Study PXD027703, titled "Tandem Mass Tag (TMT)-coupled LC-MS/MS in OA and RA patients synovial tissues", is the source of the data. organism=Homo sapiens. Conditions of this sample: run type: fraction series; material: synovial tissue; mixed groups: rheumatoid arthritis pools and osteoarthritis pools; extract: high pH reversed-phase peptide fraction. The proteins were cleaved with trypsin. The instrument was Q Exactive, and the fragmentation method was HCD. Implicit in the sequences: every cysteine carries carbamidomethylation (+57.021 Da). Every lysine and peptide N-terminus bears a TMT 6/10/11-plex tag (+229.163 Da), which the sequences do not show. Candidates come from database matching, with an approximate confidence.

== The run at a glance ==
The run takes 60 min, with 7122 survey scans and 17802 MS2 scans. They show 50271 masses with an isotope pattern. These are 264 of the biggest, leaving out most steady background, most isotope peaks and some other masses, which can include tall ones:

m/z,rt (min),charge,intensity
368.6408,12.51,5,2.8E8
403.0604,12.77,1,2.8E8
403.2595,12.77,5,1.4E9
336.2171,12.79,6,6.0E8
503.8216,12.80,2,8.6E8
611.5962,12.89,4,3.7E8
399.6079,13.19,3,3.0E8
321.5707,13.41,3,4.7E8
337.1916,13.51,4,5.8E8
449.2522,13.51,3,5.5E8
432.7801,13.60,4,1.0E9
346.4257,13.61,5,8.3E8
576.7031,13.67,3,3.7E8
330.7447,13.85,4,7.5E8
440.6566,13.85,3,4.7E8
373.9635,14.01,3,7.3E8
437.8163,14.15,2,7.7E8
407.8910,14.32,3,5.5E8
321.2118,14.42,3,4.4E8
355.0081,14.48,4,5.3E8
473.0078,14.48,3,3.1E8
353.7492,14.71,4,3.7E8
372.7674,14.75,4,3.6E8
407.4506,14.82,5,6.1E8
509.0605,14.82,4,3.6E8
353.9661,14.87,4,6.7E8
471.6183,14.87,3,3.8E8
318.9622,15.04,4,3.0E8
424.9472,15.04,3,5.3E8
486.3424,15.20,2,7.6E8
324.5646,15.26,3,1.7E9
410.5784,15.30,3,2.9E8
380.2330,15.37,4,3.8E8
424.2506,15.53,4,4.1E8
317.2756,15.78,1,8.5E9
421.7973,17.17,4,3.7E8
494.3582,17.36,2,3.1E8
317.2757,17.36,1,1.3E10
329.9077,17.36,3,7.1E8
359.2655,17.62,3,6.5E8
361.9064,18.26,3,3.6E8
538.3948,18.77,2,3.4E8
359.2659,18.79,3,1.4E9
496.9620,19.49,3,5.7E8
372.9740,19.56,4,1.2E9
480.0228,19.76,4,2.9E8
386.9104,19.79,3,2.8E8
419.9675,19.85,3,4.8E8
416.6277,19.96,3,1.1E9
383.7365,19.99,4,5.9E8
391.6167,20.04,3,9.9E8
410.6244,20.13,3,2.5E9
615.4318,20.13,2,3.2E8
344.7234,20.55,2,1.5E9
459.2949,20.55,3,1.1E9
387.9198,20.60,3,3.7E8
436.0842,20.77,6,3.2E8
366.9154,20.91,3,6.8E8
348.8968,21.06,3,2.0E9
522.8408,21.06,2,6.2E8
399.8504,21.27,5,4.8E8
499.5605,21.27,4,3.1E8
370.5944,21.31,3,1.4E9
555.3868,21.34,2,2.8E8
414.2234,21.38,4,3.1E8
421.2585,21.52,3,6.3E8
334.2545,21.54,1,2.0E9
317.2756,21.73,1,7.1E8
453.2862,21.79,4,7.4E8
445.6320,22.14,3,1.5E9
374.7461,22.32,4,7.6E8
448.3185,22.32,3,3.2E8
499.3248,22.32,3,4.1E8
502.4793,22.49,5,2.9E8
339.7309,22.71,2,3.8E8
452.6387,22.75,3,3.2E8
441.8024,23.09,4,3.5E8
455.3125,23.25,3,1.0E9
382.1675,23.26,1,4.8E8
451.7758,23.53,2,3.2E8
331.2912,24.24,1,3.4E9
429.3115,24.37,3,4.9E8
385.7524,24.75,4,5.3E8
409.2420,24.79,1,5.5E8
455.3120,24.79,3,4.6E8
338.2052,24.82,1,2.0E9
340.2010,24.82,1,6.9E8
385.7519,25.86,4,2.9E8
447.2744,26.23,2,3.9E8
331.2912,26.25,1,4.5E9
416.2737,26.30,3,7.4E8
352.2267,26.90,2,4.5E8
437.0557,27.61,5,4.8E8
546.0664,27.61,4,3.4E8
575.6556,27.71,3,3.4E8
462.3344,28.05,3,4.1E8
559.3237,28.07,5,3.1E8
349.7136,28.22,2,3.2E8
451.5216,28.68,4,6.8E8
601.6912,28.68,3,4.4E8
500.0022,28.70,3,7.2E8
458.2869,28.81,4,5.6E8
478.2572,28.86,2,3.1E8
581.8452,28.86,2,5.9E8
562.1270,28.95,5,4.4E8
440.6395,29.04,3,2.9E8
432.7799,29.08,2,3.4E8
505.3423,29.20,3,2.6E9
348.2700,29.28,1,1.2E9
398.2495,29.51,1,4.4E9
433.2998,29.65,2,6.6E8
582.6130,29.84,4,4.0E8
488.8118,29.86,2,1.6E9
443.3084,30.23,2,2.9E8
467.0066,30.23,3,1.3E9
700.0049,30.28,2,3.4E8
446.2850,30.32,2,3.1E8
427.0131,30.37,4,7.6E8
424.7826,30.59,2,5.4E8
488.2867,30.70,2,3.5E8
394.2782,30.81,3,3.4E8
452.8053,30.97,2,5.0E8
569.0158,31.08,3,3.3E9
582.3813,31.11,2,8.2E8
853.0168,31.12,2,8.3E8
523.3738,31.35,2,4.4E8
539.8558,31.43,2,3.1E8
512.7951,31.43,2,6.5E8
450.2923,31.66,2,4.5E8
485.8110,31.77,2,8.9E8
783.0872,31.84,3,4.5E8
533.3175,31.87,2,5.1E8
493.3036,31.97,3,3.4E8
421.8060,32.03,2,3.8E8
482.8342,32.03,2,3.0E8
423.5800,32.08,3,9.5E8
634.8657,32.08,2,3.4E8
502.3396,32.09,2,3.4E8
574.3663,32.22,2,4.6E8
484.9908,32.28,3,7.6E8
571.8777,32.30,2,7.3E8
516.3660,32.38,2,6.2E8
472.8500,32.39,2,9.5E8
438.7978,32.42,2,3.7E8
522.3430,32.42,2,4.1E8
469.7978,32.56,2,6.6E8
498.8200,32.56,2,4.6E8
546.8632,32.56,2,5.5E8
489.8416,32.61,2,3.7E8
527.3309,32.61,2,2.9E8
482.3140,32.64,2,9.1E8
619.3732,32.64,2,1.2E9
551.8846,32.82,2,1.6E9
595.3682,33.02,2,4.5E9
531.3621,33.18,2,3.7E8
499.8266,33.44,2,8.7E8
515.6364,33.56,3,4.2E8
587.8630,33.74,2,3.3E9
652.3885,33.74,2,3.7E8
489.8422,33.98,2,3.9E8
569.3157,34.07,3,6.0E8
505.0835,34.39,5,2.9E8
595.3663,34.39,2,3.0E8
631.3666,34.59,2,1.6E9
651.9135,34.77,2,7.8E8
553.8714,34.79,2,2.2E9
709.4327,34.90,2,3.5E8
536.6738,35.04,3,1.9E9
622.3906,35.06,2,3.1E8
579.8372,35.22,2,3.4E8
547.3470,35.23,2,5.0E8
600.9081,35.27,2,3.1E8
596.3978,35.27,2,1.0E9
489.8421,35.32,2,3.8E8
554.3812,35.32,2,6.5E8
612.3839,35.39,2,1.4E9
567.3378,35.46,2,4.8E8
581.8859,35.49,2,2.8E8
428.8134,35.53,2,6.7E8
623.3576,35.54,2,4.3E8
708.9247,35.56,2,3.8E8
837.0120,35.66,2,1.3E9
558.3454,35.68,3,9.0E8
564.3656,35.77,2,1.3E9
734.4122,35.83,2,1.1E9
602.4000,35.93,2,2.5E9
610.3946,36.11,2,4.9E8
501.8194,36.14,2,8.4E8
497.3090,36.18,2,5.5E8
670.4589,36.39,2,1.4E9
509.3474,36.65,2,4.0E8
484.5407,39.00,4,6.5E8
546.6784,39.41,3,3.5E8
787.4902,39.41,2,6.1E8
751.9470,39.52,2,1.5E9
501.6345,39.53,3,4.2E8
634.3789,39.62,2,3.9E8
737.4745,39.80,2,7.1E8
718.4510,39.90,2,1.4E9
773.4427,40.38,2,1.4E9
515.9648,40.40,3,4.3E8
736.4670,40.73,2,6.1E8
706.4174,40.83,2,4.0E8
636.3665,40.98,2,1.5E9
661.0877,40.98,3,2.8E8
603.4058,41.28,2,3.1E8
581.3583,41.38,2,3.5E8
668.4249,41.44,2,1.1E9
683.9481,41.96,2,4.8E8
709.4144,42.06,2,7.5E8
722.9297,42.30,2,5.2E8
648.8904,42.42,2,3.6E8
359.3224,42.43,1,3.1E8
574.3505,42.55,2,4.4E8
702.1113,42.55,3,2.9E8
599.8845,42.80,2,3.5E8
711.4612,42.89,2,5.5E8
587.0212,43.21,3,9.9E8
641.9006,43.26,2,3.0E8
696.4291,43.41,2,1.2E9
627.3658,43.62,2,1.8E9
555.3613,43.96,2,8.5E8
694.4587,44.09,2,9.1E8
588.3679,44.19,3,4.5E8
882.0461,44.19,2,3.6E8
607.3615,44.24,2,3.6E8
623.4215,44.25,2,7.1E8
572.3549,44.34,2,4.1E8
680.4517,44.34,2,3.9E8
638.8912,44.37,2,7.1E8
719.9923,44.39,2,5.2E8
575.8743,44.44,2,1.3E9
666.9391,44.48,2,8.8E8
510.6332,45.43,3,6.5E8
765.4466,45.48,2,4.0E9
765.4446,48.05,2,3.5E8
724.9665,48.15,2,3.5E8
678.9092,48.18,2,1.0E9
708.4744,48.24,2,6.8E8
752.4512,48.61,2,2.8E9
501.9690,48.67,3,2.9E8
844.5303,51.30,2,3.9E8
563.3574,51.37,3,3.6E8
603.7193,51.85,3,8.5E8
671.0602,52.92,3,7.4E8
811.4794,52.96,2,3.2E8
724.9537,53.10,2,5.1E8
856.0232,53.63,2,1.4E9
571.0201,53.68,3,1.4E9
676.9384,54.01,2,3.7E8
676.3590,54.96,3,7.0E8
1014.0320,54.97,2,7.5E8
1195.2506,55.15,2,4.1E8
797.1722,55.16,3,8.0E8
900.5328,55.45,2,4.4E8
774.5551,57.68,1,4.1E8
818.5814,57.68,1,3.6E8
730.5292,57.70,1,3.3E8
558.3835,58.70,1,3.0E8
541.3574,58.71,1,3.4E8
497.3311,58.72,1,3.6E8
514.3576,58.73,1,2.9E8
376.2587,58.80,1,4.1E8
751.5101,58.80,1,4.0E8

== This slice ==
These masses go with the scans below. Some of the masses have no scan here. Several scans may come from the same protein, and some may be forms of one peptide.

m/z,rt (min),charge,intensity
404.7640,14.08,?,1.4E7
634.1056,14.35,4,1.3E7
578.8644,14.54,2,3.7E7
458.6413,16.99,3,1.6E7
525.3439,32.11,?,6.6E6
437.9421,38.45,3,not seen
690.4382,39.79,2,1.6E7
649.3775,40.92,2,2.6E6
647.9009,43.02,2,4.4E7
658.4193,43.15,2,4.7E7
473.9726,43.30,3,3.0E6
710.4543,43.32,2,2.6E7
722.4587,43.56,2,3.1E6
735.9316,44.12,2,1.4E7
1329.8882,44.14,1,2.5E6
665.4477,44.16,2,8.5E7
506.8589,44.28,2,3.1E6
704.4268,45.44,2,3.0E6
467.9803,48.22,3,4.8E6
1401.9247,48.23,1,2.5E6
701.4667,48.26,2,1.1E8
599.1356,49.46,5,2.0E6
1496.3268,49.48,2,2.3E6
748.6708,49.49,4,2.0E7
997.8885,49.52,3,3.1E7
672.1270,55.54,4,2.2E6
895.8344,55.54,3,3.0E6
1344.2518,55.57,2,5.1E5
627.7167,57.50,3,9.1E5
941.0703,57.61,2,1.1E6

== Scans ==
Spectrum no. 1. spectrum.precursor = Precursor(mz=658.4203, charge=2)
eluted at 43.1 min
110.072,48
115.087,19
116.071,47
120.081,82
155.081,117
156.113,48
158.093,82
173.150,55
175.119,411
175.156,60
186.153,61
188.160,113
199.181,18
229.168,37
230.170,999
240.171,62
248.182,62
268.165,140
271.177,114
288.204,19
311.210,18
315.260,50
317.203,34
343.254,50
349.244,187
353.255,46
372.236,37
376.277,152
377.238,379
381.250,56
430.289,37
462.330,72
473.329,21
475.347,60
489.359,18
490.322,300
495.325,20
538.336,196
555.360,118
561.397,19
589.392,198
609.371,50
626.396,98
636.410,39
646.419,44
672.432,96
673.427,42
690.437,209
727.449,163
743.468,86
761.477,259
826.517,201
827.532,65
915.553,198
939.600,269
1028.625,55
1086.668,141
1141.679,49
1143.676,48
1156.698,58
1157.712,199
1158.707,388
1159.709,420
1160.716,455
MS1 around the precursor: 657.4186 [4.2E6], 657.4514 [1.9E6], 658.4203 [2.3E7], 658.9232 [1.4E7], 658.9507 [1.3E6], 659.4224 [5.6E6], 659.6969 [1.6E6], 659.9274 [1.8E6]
Ranked matches:
* FLVTAPGIIR, probability 99%
From: CD109 antigen (CD109, Q6YHK3)
Fragment ions:
175.119 y1
288.204 y2
555.360 y5
626.396 y6
727.449 y7
826.517 y8
939.600 y9
377.238 b1
490.322 b2
589.392 b3
690.437 b4
761.477 b5
915.553 b7
1028.625 b8
158.093 y1-NH3
271.177 y2-NH3
538.336 y5-NH3
609.371 y6-NH3
672.432 b4-H2O
743.468 b5-H2O
349.244 a1
462.330 a2
561.397 a3
155.081 PG internal
268.165 PGI internal
381.250 PGII internal
120.081 imm F
230.170 intact tag

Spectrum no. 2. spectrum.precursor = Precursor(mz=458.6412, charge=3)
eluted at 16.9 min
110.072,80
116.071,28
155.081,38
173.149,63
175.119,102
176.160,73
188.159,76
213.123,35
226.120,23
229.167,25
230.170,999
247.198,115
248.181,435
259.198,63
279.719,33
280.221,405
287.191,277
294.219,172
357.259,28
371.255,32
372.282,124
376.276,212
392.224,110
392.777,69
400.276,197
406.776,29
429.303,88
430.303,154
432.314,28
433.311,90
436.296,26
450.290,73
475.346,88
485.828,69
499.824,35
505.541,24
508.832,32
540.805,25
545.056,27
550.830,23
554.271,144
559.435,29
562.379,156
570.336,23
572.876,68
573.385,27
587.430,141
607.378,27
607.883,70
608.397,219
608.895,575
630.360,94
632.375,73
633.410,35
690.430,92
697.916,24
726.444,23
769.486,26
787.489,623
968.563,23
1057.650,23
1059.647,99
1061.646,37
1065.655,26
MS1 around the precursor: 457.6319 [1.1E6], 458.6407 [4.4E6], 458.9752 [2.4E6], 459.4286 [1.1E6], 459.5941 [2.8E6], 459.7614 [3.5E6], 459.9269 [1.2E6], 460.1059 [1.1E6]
Ranked matches:
* KPGASVK, probability 99%
From: Immunoglobulin heavy variable 1-2 (IGHV1-2, P23083) (or a close relative)
Fragment ions:
376.276 y1
475.346 y2
562.379 y3
633.410 y4
690.430 y5
787.489 y6
587.430 b1
294.219 b1++
371.255 b3++
406.776 b4++
450.290 b5++
499.824 b6++
769.486 y6-H2O
559.435 a1
226.120 PGA internal
230.170 intact tag

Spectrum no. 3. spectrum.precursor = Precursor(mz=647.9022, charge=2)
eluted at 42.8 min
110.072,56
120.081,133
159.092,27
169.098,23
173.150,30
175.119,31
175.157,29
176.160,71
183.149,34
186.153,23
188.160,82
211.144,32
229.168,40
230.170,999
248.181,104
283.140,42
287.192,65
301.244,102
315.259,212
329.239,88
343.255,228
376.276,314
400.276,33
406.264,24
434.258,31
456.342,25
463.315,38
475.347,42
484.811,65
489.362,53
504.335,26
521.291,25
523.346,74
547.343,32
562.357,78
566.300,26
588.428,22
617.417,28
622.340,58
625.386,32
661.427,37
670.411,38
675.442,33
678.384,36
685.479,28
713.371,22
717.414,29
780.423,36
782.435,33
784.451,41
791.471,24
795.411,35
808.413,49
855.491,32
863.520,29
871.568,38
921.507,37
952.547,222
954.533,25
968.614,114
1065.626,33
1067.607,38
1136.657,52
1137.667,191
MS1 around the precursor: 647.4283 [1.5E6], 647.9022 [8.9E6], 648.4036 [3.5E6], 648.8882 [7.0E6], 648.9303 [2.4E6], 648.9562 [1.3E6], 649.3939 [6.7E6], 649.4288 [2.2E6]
Ranked matches:
* LPANFFK, probability 99%
From: C->U-editing enzyme APOBEC-2 (APOBEC2, Q9Y235)
Fragment ions:
376.276 y1
523.346 y2
670.411 y3
784.451 y4
855.491 y5
952.547 y6
343.255 b1
625.386 b4
315.259 a1
283.140 PAN internal
120.081 imm F
230.170 intact tag
Likely co-fragmented peptide: GFSTWLK [z=2] - b2 434.258, y2 489.362, b3 521.291, b4 622.340, y3 675.442, y5 863.520, b6 921.507

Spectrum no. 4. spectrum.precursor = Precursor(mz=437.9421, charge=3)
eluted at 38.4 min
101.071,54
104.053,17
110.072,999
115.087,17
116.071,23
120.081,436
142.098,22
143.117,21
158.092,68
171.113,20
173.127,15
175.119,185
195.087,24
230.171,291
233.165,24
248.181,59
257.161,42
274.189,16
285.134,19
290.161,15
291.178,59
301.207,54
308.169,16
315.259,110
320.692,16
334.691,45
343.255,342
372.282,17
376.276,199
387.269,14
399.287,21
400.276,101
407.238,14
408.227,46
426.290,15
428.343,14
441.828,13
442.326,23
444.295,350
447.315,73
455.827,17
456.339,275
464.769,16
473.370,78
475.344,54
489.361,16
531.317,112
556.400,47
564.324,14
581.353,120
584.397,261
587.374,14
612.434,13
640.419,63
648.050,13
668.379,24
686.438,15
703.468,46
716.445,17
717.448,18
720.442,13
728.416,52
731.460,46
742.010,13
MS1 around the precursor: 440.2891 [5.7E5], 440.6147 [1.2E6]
Ranked matches:
* LLQFHGLVR, probability 99%
From: Endothelial protein C receptor (PROCR, Q9UNN8)
Fragment ions:
175.119 y1
274.189 y2
387.269 y3
444.295 y4
581.353 y5
291.178 y5++
728.416 y6
343.255 b1
456.339 b2
584.397 b3
731.460 b4
158.092 y1-NH3
257.161 y2-NH3
564.324 y5-NH3
315.259 a1
428.343 a2
556.400 a3
703.468 a4
143.117 GL-CO internal
171.113 GL internal
195.087 HG internal
285.134 FH internal
308.169 HGL internal
407.238 HGLV internal
101.071 imm Q
110.072 imm H
120.081 imm F
230.171 intact tag

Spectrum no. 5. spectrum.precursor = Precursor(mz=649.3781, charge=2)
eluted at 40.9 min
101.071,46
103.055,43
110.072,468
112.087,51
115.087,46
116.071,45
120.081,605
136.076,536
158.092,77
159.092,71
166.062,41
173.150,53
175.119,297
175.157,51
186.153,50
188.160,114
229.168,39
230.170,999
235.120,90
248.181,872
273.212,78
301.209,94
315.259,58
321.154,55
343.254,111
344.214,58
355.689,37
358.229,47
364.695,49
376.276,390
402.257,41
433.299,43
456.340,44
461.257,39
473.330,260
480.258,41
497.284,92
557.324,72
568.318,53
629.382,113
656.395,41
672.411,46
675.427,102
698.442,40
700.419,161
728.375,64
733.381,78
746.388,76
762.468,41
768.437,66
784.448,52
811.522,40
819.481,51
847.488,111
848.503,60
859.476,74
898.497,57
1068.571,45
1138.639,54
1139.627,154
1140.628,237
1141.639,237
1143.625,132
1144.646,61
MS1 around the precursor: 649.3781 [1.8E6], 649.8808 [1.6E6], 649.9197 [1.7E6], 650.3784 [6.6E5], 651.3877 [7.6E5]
Ranked matches:
* ATLNAFLYR, probability 99%
From: ATPase family AAA domain-containing protein 3A (ATAD3A, Q9NVI7) (or a close relative)
Fragment ions:
175.119 y1
301.209 b1
402.257 b2
629.382 b4
700.419 b5
847.488 b6
158.092 y1-NH3
321.154 y2-NH3
273.212 a1
112.087 imm R-NH3
120.081 imm F
136.076 imm Y
230.170 intact tag

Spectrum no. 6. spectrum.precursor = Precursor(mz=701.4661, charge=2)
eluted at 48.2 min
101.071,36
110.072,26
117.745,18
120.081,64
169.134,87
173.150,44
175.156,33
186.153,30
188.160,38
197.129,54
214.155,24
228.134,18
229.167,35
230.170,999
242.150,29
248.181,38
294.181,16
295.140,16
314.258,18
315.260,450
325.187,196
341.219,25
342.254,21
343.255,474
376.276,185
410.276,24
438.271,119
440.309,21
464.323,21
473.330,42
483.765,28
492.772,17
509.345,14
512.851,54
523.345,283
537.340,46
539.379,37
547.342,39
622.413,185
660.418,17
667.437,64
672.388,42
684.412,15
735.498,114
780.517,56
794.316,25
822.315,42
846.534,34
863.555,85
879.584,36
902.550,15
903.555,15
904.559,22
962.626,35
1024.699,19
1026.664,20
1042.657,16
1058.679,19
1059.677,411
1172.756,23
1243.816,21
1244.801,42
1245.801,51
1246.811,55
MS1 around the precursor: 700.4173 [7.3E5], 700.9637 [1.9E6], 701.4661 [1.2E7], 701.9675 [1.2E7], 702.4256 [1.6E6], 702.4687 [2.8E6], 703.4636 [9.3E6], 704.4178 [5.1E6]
Ranked matches:
* IPVQLVFK, probability 99%
From: CD109 antigen (CD109, Q6YHK3)
Fragment ions:
376.276 y1
523.345 y2
622.413 y3
735.498 y4
863.555 y5
962.626 y6
1059.677 y7
343.255 b1
440.309 b2
539.379 b3
667.437 b4
780.517 b5
879.584 b6
1026.664 b7
846.534 y5-NH3
1042.657 y7-NH3
315.260 a1
169.134 PV-CO internal
197.129 PV internal
214.155 QL-CO internal
228.134 VQ internal
242.150 QL internal
325.187 PVQ internal
341.219 VQL internal
438.271 PVQL internal
537.340 PVQLV internal
684.412 PVQLVF internal
101.071 imm Q
120.081 imm F
230.170 intact tag

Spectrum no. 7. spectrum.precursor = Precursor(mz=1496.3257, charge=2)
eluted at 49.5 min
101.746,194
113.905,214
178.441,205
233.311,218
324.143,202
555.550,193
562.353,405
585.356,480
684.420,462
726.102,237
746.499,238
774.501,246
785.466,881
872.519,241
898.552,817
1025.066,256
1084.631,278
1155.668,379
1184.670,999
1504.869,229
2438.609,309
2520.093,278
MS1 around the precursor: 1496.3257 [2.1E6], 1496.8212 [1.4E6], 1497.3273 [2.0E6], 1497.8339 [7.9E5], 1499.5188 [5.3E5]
Ranked matches:
* AGQVVTIWAAGAGATHSPPTDLVWK, probability 90%
From: Prelamin-A/C (LMNA, P02545)
Fragment ions:
562.353 y2
774.501 y4
1184.670 y8
585.356 b4
684.420 b5
785.466 b6
898.552 b7
1084.631 b8
1155.668 b9

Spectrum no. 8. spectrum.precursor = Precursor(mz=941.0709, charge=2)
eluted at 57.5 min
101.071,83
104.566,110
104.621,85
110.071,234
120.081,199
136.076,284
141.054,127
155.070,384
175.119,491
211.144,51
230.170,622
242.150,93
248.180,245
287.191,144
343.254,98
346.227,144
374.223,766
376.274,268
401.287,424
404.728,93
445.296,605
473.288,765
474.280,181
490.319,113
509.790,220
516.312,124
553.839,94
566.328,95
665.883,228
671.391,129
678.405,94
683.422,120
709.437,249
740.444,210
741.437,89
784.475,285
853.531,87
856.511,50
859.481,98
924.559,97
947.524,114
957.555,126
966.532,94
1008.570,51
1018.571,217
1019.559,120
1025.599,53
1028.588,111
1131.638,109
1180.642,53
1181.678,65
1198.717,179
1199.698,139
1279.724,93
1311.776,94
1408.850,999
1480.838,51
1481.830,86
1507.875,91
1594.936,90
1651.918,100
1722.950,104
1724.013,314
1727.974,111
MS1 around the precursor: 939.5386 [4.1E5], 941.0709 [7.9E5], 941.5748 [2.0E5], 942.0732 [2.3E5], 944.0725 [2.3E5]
Ranked matches:
* GSVPLGLATVLQDLLR, probability 99%
From: Charged multivesicular body protein 7 (CHMP7, Q8WUX9)
Fragment ions:
175.119 y1
401.287 y3
516.312 y4
856.511 y7
957.555 y8
1028.588 y9
1198.717 y11
1311.776 y12
1408.850 y13
1594.936 y15
287.191 b1
374.223 b2
473.288 b3
683.422 b5
740.444 b6
853.531 b7
924.559 b8
1025.599 b9
1480.838 b13
1181.678 y11-NH3
346.227 a2
445.296 a3
211.144 PL internal
242.150 LQ internal
101.071 imm Q
230.170 intact tag
1481.830 b13 isotope

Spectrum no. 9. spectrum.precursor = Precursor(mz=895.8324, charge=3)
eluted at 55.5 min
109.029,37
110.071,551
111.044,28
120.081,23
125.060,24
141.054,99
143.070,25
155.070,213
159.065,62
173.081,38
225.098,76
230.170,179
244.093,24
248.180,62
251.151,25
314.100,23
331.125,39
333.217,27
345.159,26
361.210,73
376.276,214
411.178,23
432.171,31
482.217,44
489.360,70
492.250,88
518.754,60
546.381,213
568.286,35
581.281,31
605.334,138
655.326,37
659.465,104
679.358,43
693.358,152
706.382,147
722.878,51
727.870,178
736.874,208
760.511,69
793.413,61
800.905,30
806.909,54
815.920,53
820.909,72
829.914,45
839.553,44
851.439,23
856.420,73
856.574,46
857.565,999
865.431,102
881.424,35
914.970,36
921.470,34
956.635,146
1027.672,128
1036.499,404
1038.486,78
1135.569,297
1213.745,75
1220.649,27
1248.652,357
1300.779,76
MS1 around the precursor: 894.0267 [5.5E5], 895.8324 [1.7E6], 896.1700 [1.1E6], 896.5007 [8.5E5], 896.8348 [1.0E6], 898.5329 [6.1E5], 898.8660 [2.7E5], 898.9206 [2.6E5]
Ranked matches:
* MMITSQDVLHSWAVPTLGLK, probability 99%
From: Cytochrome c oxidase subunit 2 (MT-CO2, P00403)
Fragment ions:
376.276 y1
489.360 y2
546.381 y3
659.465 y4
760.511 y5
857.565 y6
956.635 y7
1027.672 y8
1213.745 y9
1300.779 y10
361.210 b1
492.250 b2
605.334 b3
706.382 b4
793.413 b5
921.470 b6
1036.499 b7
1135.569 b8
1248.652 b9
693.358 b10++
736.874 b11++
829.914 b12++
865.431 b13++
914.970 b14++
839.553 y6-H2O
727.870 b11-H2O++
820.909 b12-H2O++
856.420 b13-H2O++
333.217 a1
1220.649 a9
225.098 HS internal
244.093 QD internal
251.151 LH internal
331.125 SQD internal
411.178 HSW internal
432.171 TSQD internal
482.217 HSWA internal
110.071 imm H
230.170 intact tag

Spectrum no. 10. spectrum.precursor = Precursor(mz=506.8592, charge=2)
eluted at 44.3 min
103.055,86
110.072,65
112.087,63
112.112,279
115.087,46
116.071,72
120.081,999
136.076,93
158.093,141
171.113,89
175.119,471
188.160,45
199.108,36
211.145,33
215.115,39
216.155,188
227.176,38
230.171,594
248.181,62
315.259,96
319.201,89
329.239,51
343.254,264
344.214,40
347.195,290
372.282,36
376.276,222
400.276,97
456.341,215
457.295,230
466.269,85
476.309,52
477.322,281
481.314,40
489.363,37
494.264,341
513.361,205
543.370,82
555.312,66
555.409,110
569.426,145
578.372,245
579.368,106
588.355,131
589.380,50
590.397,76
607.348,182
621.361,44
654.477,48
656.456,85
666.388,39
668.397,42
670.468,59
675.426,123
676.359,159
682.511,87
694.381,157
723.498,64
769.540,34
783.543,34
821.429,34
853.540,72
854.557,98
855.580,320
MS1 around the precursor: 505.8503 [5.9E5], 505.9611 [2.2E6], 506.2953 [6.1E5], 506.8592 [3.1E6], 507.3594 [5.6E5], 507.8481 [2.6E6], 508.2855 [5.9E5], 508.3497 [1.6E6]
Ranked matches:
* LLILVGR, probability 95%
From: C->U-editing enzyme APOBEC-2 (APOBEC2, Q9Y235)
Fragment ions:
175.119 y1
670.468 y6
343.254 b1
456.341 b2
569.426 b3
682.511 b4
158.093 y1-NH3
215.115 y2-NH3
315.259 a1
112.087 imm R-NH3
230.171 intact tag

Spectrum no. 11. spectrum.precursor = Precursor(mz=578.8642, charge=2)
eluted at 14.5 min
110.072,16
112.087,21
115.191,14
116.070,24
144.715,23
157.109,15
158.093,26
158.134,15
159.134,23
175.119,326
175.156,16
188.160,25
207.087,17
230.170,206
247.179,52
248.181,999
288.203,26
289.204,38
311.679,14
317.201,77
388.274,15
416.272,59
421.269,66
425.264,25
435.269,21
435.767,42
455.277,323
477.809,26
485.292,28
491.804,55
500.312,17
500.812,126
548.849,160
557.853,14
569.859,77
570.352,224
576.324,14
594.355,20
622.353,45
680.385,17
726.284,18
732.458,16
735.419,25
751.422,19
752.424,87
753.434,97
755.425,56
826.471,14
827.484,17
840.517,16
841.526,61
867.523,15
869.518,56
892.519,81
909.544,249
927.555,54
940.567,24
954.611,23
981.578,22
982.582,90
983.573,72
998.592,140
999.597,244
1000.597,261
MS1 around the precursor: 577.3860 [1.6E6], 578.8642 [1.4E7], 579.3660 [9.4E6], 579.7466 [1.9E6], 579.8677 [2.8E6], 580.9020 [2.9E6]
Ranked matches: no confident match

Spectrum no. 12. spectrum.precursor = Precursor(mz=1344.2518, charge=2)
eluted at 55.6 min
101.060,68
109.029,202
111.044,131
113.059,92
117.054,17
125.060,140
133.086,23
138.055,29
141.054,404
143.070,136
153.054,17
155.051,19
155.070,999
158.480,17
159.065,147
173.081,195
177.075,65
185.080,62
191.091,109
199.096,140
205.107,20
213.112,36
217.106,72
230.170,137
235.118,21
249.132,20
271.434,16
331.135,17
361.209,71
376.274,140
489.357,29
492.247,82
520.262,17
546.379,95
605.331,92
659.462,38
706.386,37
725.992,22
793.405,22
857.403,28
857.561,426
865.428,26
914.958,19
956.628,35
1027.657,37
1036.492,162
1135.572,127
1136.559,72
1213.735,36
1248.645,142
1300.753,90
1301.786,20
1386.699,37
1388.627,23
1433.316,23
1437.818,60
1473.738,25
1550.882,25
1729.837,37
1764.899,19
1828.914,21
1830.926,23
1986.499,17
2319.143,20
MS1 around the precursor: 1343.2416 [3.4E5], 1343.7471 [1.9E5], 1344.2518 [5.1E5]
Ranked matches:
* MMITSQDVLHSWAVPTLGLK with an M+2 precursor, probability 99%
From: Cytochrome c oxidase subunit 2 (MT-CO2, P00403)
Fragment ions:
376.274 y1
489.357 y2
546.379 y3
659.462 y4
857.561 y6
956.628 y7
1027.657 y8
1213.735 y9
1437.818 y11
361.209 b1
492.247 b2
605.331 b3
706.386 b4
793.405 b5
1036.492 b7
1135.572 b8
1248.645 b9
1729.837 b13
865.428 b13++
1828.914 b14
914.958 b14++
230.170 intact tag

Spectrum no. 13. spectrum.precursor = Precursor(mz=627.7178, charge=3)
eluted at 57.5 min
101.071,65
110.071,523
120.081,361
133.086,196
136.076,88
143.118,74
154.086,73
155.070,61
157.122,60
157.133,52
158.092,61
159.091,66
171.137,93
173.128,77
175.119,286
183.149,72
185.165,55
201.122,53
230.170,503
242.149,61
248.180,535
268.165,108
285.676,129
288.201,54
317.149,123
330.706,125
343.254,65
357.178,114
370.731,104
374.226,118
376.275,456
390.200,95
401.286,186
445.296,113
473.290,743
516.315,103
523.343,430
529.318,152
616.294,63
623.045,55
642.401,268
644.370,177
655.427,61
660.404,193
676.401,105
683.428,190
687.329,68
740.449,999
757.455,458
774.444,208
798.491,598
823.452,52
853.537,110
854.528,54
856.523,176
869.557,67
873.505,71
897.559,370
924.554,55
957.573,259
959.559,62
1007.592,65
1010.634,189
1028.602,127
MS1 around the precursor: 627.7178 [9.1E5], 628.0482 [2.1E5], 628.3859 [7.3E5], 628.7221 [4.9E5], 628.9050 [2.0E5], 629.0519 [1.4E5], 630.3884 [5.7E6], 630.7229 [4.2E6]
Same neutral mass as scan 8, in a different charge state and at about the same time. Shared peaks include scan 8's b6, b7, y1, y3, y4, y7, y8 and y9.
Ranked matches:
* GSVPLGLATVLQDLLR, probability 99%
From: Charged multivesicular body protein 7 (CHMP7, Q8WUX9)
Fragment ions:
175.119 y1
288.201 y2
401.286 y3
516.315 y4
644.370 y5
757.455 y6
856.523 y7
957.573 y8
1028.602 y9
374.226 b2
473.290 b3
683.428 b5
740.449 b6
853.537 b7
158.092 y1-NH3
445.296 a3
242.149 GLA internal
268.165 PLG internal
357.178 LQD internal
101.071 imm Q
230.170 intact tag
Likely co-fragmented peptide: IGELVGVLVNHFK [z=3] - y1 376.275, y2 523.343, b3 529.318, b4 642.401, y3 660.404, y4 774.444, b6 798.491, b7 897.559

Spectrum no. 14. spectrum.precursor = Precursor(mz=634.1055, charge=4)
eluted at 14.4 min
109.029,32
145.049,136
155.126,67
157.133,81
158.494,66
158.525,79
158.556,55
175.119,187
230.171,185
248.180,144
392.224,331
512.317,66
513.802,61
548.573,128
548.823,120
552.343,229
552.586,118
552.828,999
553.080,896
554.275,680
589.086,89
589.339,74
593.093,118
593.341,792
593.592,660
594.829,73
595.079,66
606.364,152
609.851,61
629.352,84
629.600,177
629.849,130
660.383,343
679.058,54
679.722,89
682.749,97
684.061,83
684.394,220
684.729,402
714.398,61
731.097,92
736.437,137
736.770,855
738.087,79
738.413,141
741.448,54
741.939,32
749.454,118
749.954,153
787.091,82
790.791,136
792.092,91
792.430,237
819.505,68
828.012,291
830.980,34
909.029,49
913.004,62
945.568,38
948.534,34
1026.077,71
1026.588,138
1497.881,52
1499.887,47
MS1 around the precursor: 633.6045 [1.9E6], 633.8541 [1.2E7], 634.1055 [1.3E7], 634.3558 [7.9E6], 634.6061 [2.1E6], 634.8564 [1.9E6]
Ranked matches: no confident match

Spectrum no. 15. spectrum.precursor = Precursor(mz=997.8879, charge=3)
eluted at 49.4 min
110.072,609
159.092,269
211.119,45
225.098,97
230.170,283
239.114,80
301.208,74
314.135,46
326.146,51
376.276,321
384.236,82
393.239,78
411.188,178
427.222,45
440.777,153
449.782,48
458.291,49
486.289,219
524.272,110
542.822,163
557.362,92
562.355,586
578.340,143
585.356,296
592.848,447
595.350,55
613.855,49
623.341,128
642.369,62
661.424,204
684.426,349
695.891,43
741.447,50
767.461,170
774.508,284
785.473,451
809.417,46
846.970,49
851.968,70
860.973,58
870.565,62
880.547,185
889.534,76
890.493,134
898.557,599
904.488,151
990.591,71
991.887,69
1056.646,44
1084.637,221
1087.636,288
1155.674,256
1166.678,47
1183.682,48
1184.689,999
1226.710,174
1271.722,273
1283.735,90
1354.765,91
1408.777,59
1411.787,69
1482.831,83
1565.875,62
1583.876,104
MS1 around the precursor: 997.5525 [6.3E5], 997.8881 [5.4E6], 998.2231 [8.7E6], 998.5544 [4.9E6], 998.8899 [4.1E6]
The same neutral mass as scan 7, at another charge and at about the same time. Recurring here: that scan's b5, b6, b7, b8, b9, y2, y4 and y8.
Ranked matches:
* AGQVVTIWAAGAGATHSPPTDLVWK, probability 99%
From: Prelamin-A/C (LMNA, P02545)
Fragment ions:
376.276 y1
562.355 y2
661.424 y3
774.508 y4
889.534 y5
990.591 y6
1087.636 y7
1184.689 y8
592.848 y8++
1271.722 y9
1408.777 y10
301.208 b1
486.289 b3
585.356 b4
684.426 b5
785.473 b6
898.557 b7
1084.637 b8
1155.674 b9
1226.710 b10
1283.735 b11
1354.765 b12
1411.787 b13
1482.831 b14
1583.876 b15
860.973 b16++
904.488 b17++
1166.678 y8-H2O
695.891 y10-H2O++
767.461 b6-H2O
880.547 b7-H2O
1565.875 b15-H2O
851.968 b16-H2O++
458.291 a3
557.362 a4
870.565 a7
1056.646 a8
991.887 parent-H2O+++
211.119 TH-CO internal
225.098 HS internal
239.114 TH internal
314.135 PTD internal
326.146 THS internal
411.188 PPTD internal
427.222 PTDL internal
524.272 PPTDL internal
623.341 PPTDLV internal
110.072 imm H
159.092 imm W
230.170 intact tag

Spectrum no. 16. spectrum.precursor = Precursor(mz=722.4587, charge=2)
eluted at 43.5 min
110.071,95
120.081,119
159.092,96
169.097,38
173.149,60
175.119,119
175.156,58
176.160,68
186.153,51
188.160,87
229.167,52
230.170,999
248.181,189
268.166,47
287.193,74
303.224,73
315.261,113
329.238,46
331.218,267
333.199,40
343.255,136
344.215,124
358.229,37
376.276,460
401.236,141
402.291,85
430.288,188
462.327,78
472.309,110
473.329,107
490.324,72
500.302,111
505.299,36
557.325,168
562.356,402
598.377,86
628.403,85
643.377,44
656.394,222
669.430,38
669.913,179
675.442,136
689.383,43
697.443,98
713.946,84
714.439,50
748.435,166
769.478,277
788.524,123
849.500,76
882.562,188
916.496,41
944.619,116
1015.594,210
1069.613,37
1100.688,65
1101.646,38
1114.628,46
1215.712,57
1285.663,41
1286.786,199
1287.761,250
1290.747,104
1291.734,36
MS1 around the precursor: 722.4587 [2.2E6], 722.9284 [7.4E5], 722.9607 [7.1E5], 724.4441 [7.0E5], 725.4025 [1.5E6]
Ranked matches:
* NGVGVLIWK, probability 99%
From: Lymphatic vessel endothelial hyaluronic acid receptor 1 (LYVE1, Q9Y5Y7)
Fragment ions:
376.276 y1
562.356 y2
675.442 y3
788.524 y4
944.619 y6
344.215 b1
401.236 b2
500.302 b3
557.325 b4
656.394 b5
769.478 b6
882.562 b7
472.309 a3
628.403 a5
713.946 parent-NH3++
159.092 imm W
230.170 intact tag

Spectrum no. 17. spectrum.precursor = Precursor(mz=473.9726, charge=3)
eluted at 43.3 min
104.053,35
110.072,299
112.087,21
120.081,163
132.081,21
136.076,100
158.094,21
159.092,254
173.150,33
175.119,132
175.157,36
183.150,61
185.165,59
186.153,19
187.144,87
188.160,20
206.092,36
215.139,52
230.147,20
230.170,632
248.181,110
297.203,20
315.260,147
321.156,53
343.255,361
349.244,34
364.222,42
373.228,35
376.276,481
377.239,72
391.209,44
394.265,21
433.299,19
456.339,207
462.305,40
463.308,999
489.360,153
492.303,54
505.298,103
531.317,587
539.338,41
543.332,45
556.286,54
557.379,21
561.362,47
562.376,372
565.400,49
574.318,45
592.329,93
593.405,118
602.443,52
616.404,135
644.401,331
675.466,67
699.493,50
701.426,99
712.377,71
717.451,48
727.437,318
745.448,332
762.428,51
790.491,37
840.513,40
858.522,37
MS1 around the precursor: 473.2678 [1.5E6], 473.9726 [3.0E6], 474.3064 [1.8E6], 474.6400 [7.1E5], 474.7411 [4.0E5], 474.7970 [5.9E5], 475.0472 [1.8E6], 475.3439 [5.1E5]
Ranked matches:
* IMGITLVSK, probability 99%
From: Lymphatic vessel endothelial hyaluronic acid receptor 1 (LYVE1, Q9Y5Y7)
Fragment ions:
376.276 y1
463.308 y2
562.376 y3
675.466 y4
297.203 y6+++
343.255 b1
531.317 b3
644.401 b4
745.448 b5
727.437 b5-H2O
315.260 a1
616.404 a4
717.451 a5
187.144 IT-CO internal
215.139 IT internal
104.053 imm M
230.170 intact tag

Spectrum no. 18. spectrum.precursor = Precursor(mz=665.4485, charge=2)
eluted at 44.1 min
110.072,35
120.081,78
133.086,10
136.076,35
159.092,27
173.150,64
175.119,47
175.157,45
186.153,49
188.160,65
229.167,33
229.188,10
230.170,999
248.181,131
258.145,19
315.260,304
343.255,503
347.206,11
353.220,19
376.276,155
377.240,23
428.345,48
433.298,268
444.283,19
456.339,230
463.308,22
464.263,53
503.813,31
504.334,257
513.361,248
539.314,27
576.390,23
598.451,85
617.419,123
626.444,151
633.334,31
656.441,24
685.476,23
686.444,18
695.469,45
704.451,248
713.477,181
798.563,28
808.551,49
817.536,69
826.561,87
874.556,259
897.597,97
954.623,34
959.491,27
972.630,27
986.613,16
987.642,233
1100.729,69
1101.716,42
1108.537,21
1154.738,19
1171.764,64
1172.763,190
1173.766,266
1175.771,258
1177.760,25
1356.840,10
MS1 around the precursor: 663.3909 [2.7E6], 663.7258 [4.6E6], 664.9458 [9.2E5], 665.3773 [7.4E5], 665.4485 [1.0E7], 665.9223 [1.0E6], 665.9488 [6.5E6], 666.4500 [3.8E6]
Ranked matches:
* LLGLSLAGK, probability 99%
From: Lymphatic vessel endothelial hyaluronic acid receptor 1 (LYVE1, Q9Y5Y7)
Fragment ions:
376.276 y1
433.298 y2
504.334 y3
617.419 y4
704.451 y5
817.536 y6
874.556 y7
987.642 y8
343.255 b1
456.339 b2
513.361 b3
626.444 b4
713.477 b5
826.561 b6
897.597 b7
954.623 b8
686.444 y5-H2O
695.469 b5-H2O
808.551 b6-H2O
315.260 a1
428.345 a2
598.451 a4
798.563 a6
656.441 parent-H2O++
258.145 GLS internal
230.170 intact tag

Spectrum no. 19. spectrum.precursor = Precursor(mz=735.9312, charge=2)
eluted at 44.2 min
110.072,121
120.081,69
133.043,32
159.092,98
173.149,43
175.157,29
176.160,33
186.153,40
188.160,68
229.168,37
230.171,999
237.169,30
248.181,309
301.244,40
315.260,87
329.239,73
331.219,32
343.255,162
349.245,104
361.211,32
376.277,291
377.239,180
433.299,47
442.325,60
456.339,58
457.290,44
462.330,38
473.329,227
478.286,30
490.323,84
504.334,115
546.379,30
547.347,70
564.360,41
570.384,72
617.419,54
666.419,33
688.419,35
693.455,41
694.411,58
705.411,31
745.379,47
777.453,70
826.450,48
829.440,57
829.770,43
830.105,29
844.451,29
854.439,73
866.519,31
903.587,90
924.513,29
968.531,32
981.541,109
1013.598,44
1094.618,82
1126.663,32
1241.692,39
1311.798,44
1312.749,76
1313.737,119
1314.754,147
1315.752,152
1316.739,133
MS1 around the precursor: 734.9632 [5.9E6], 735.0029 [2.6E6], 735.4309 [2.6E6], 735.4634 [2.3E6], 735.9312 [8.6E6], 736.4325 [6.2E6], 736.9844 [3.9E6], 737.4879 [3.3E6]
Ranked matches:
* FIGFCIQK, probability 99%
From: UDP-N-acetylhexosamine pyrophosphorylase (UAP1, Q16222)
Fragment ions:
376.277 y1
504.334 y2
617.419 y3
777.453 y4
924.513 y5
981.541 y6
1094.618 y7
377.239 b1
490.323 b2
547.347 b3
694.411 b4
854.439 b5
349.245 a1
462.330 a2
666.419 a4
826.450 a5
120.081 imm F
133.043 imm C(cam)
230.171 intact tag

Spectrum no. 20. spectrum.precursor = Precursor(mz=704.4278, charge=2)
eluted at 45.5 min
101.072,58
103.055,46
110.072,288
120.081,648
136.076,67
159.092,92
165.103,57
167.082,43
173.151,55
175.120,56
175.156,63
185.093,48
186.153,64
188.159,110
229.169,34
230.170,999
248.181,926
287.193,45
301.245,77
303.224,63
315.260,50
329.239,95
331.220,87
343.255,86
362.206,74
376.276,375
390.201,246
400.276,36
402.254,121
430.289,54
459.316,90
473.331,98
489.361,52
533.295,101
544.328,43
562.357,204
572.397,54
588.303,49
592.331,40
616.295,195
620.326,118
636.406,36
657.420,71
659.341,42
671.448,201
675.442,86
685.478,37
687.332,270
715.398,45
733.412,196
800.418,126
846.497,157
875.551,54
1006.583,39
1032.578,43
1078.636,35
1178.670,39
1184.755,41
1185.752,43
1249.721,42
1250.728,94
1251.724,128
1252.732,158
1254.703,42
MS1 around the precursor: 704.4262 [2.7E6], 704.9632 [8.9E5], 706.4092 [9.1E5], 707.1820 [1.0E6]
Ranked matches:
* TAMSLLWK, probability 99%
From: Liver carboxylesterase 1 (CES1, P23141)
Fragment ions:
376.276 y1
562.357 y2
675.442 y3
875.551 y5
1006.583 y6
331.220 b1
402.254 b2
533.295 b3
620.326 b4
733.412 b5
846.497 b6
1032.578 b7
715.398 b5-H2O
303.224 a1
592.331 a4
159.092 imm W
230.170 intact tag

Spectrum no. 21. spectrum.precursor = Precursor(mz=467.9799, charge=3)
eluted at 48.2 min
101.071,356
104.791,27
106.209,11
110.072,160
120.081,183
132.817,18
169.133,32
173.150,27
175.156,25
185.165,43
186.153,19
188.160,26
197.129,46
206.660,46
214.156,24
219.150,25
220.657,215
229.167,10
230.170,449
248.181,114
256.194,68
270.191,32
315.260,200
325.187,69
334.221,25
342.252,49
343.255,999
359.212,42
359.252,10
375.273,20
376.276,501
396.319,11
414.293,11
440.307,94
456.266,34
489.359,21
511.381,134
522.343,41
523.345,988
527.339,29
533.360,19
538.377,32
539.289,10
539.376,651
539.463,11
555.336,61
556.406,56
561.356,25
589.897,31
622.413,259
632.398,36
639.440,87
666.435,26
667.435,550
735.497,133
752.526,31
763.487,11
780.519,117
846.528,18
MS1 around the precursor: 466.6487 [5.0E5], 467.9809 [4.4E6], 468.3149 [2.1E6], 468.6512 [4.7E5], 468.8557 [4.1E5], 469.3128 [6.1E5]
Same neutral mass as scan 6, in a different charge state and at about the same time. Recurring here: that scan's b2, b3, b4, b5, y1, y2, y3 and y4.
Ranked matches:
* IPVQLVFK, probability 99%
From: CD109 antigen (CD109, Q6YHK3)
Fragment ions:
376.276 y1
523.345 y2
622.413 y3
735.497 y4
343.255 b1
440.307 b2
539.376 b3
667.435 b4
780.519 b5
359.252 y1-NH3
846.528 y5-NH3
763.487 b5-NH3
315.260 a1
511.381 a3
639.440 a4
752.526 a5
169.133 PV-CO internal
197.129 PV internal
325.187 PVQ internal
101.071 imm Q
120.081 imm F
230.170 intact tag

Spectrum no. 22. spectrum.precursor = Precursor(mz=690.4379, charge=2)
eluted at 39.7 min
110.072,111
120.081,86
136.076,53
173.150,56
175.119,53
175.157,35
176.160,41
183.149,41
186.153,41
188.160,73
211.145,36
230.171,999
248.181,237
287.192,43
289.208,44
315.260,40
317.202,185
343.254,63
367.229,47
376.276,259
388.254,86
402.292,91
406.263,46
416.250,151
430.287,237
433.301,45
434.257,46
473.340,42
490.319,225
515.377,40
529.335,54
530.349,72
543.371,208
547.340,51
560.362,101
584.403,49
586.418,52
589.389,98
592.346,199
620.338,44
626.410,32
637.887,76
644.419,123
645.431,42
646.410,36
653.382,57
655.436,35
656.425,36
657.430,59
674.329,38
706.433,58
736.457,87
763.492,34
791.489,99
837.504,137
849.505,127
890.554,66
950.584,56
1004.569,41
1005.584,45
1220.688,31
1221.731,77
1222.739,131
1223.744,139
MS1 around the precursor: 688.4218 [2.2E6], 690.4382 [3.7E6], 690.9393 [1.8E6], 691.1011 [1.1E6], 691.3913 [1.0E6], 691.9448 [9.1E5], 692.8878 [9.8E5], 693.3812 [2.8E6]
Ranked matches:
* SLITFVNK, probability 99%
From: Beta-parvin (PARVB, Q9HBI1)
Fragment ions:
376.276 y1
490.319 y2
589.389 y3
736.457 y4
837.504 y5
950.584 y6
317.202 b1
430.287 b2
543.371 b3
644.419 b4
791.489 b5
890.554 b6
626.410 b4-H2O
289.208 a1
402.292 a2
515.377 a3
763.492 a5
120.081 imm F
230.171 intact tag

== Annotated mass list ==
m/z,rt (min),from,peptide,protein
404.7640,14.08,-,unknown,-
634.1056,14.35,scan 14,unknown,-
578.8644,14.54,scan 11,unknown,-
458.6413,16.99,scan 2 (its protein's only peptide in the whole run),KPGASVK,IGHV1-2 (or a close relative) (rests on one peptide)
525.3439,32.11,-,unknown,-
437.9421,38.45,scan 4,LLQFHGLVR,PROCR
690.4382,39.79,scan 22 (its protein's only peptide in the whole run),SLITFVNK,PARVB (rests on one peptide)
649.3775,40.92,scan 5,ATLNAFLYR,ATAD3A (or a close relative)
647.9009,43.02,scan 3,LPANFFK,APOBEC2
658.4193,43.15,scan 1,FLVTAPGIIR,CD109
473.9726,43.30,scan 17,IMGITLVSK,LYVE1
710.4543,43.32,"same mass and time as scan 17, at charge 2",IMGITLVSK,LYVE1
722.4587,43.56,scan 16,NGVGVLIWK,LYVE1
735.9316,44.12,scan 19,FIGFCIQK,UAP1
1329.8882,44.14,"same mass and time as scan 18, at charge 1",LLGLSLAGK,LYVE1
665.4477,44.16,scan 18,LLGLSLAGK,LYVE1
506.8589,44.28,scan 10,LLILVGR,APOBEC2
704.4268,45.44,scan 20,TAMSLLWK,CES1
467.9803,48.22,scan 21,IPVQLVFK,CD109
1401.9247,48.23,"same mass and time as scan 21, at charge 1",IPVQLVFK,CD109
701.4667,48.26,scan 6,IPVQLVFK,CD109
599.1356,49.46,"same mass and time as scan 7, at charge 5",AGQVVTIWAAGAGATHSPPTDLVWK,LMNA
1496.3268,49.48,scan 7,AGQVVTIWAAGAGATHSPPTDLVWK,LMNA
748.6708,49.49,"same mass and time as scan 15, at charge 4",AGQVVTIWAAGAGATHSPPTDLVWK,LMNA
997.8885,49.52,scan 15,AGQVVTIWAAGAGATHSPPTDLVWK,LMNA
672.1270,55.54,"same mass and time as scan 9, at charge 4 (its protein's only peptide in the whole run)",MMITSQDVLHSWAVPTLGLK,MT-CO2 (rests on one peptide)
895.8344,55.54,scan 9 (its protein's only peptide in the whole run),MMITSQDVLHSWAVPTLGLK,MT-CO2 (rests on one peptide)
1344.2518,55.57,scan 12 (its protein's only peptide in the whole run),MMITSQDVLHSWAVPTLGLK with an M+2 precursor,MT-CO2 (rests on one peptide)
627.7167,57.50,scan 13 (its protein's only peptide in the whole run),GSVPLGLATVLQDLLR,CHMP7 (rests on one peptide)
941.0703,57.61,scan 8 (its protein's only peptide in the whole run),GSVPLGLATVLQDLLR,CHMP7 (rests on one peptide)

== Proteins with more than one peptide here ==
- Scans 1, 6 and 21: 2 peptides of CD109 antigen (CD109, Q6YHK3). These scans cover residues 28-37 and 549-556 of its 1445 residues.
- Scans 3 and 10: 2 peptides of C->U-editing enzyme APOBEC-2 (APOBEC2, Q9Y235). These scans cover residues 47-53 and 147-153 of its 224 residues.
- Scans 16, 17 and 18: 3 peptides of Lymphatic vessel endothelial hyaluronic acid receptor 1 (LYVE1, Q9Y5Y7). These scans cover residues 38-46, 63-71 and 109-117 of its 322 residues.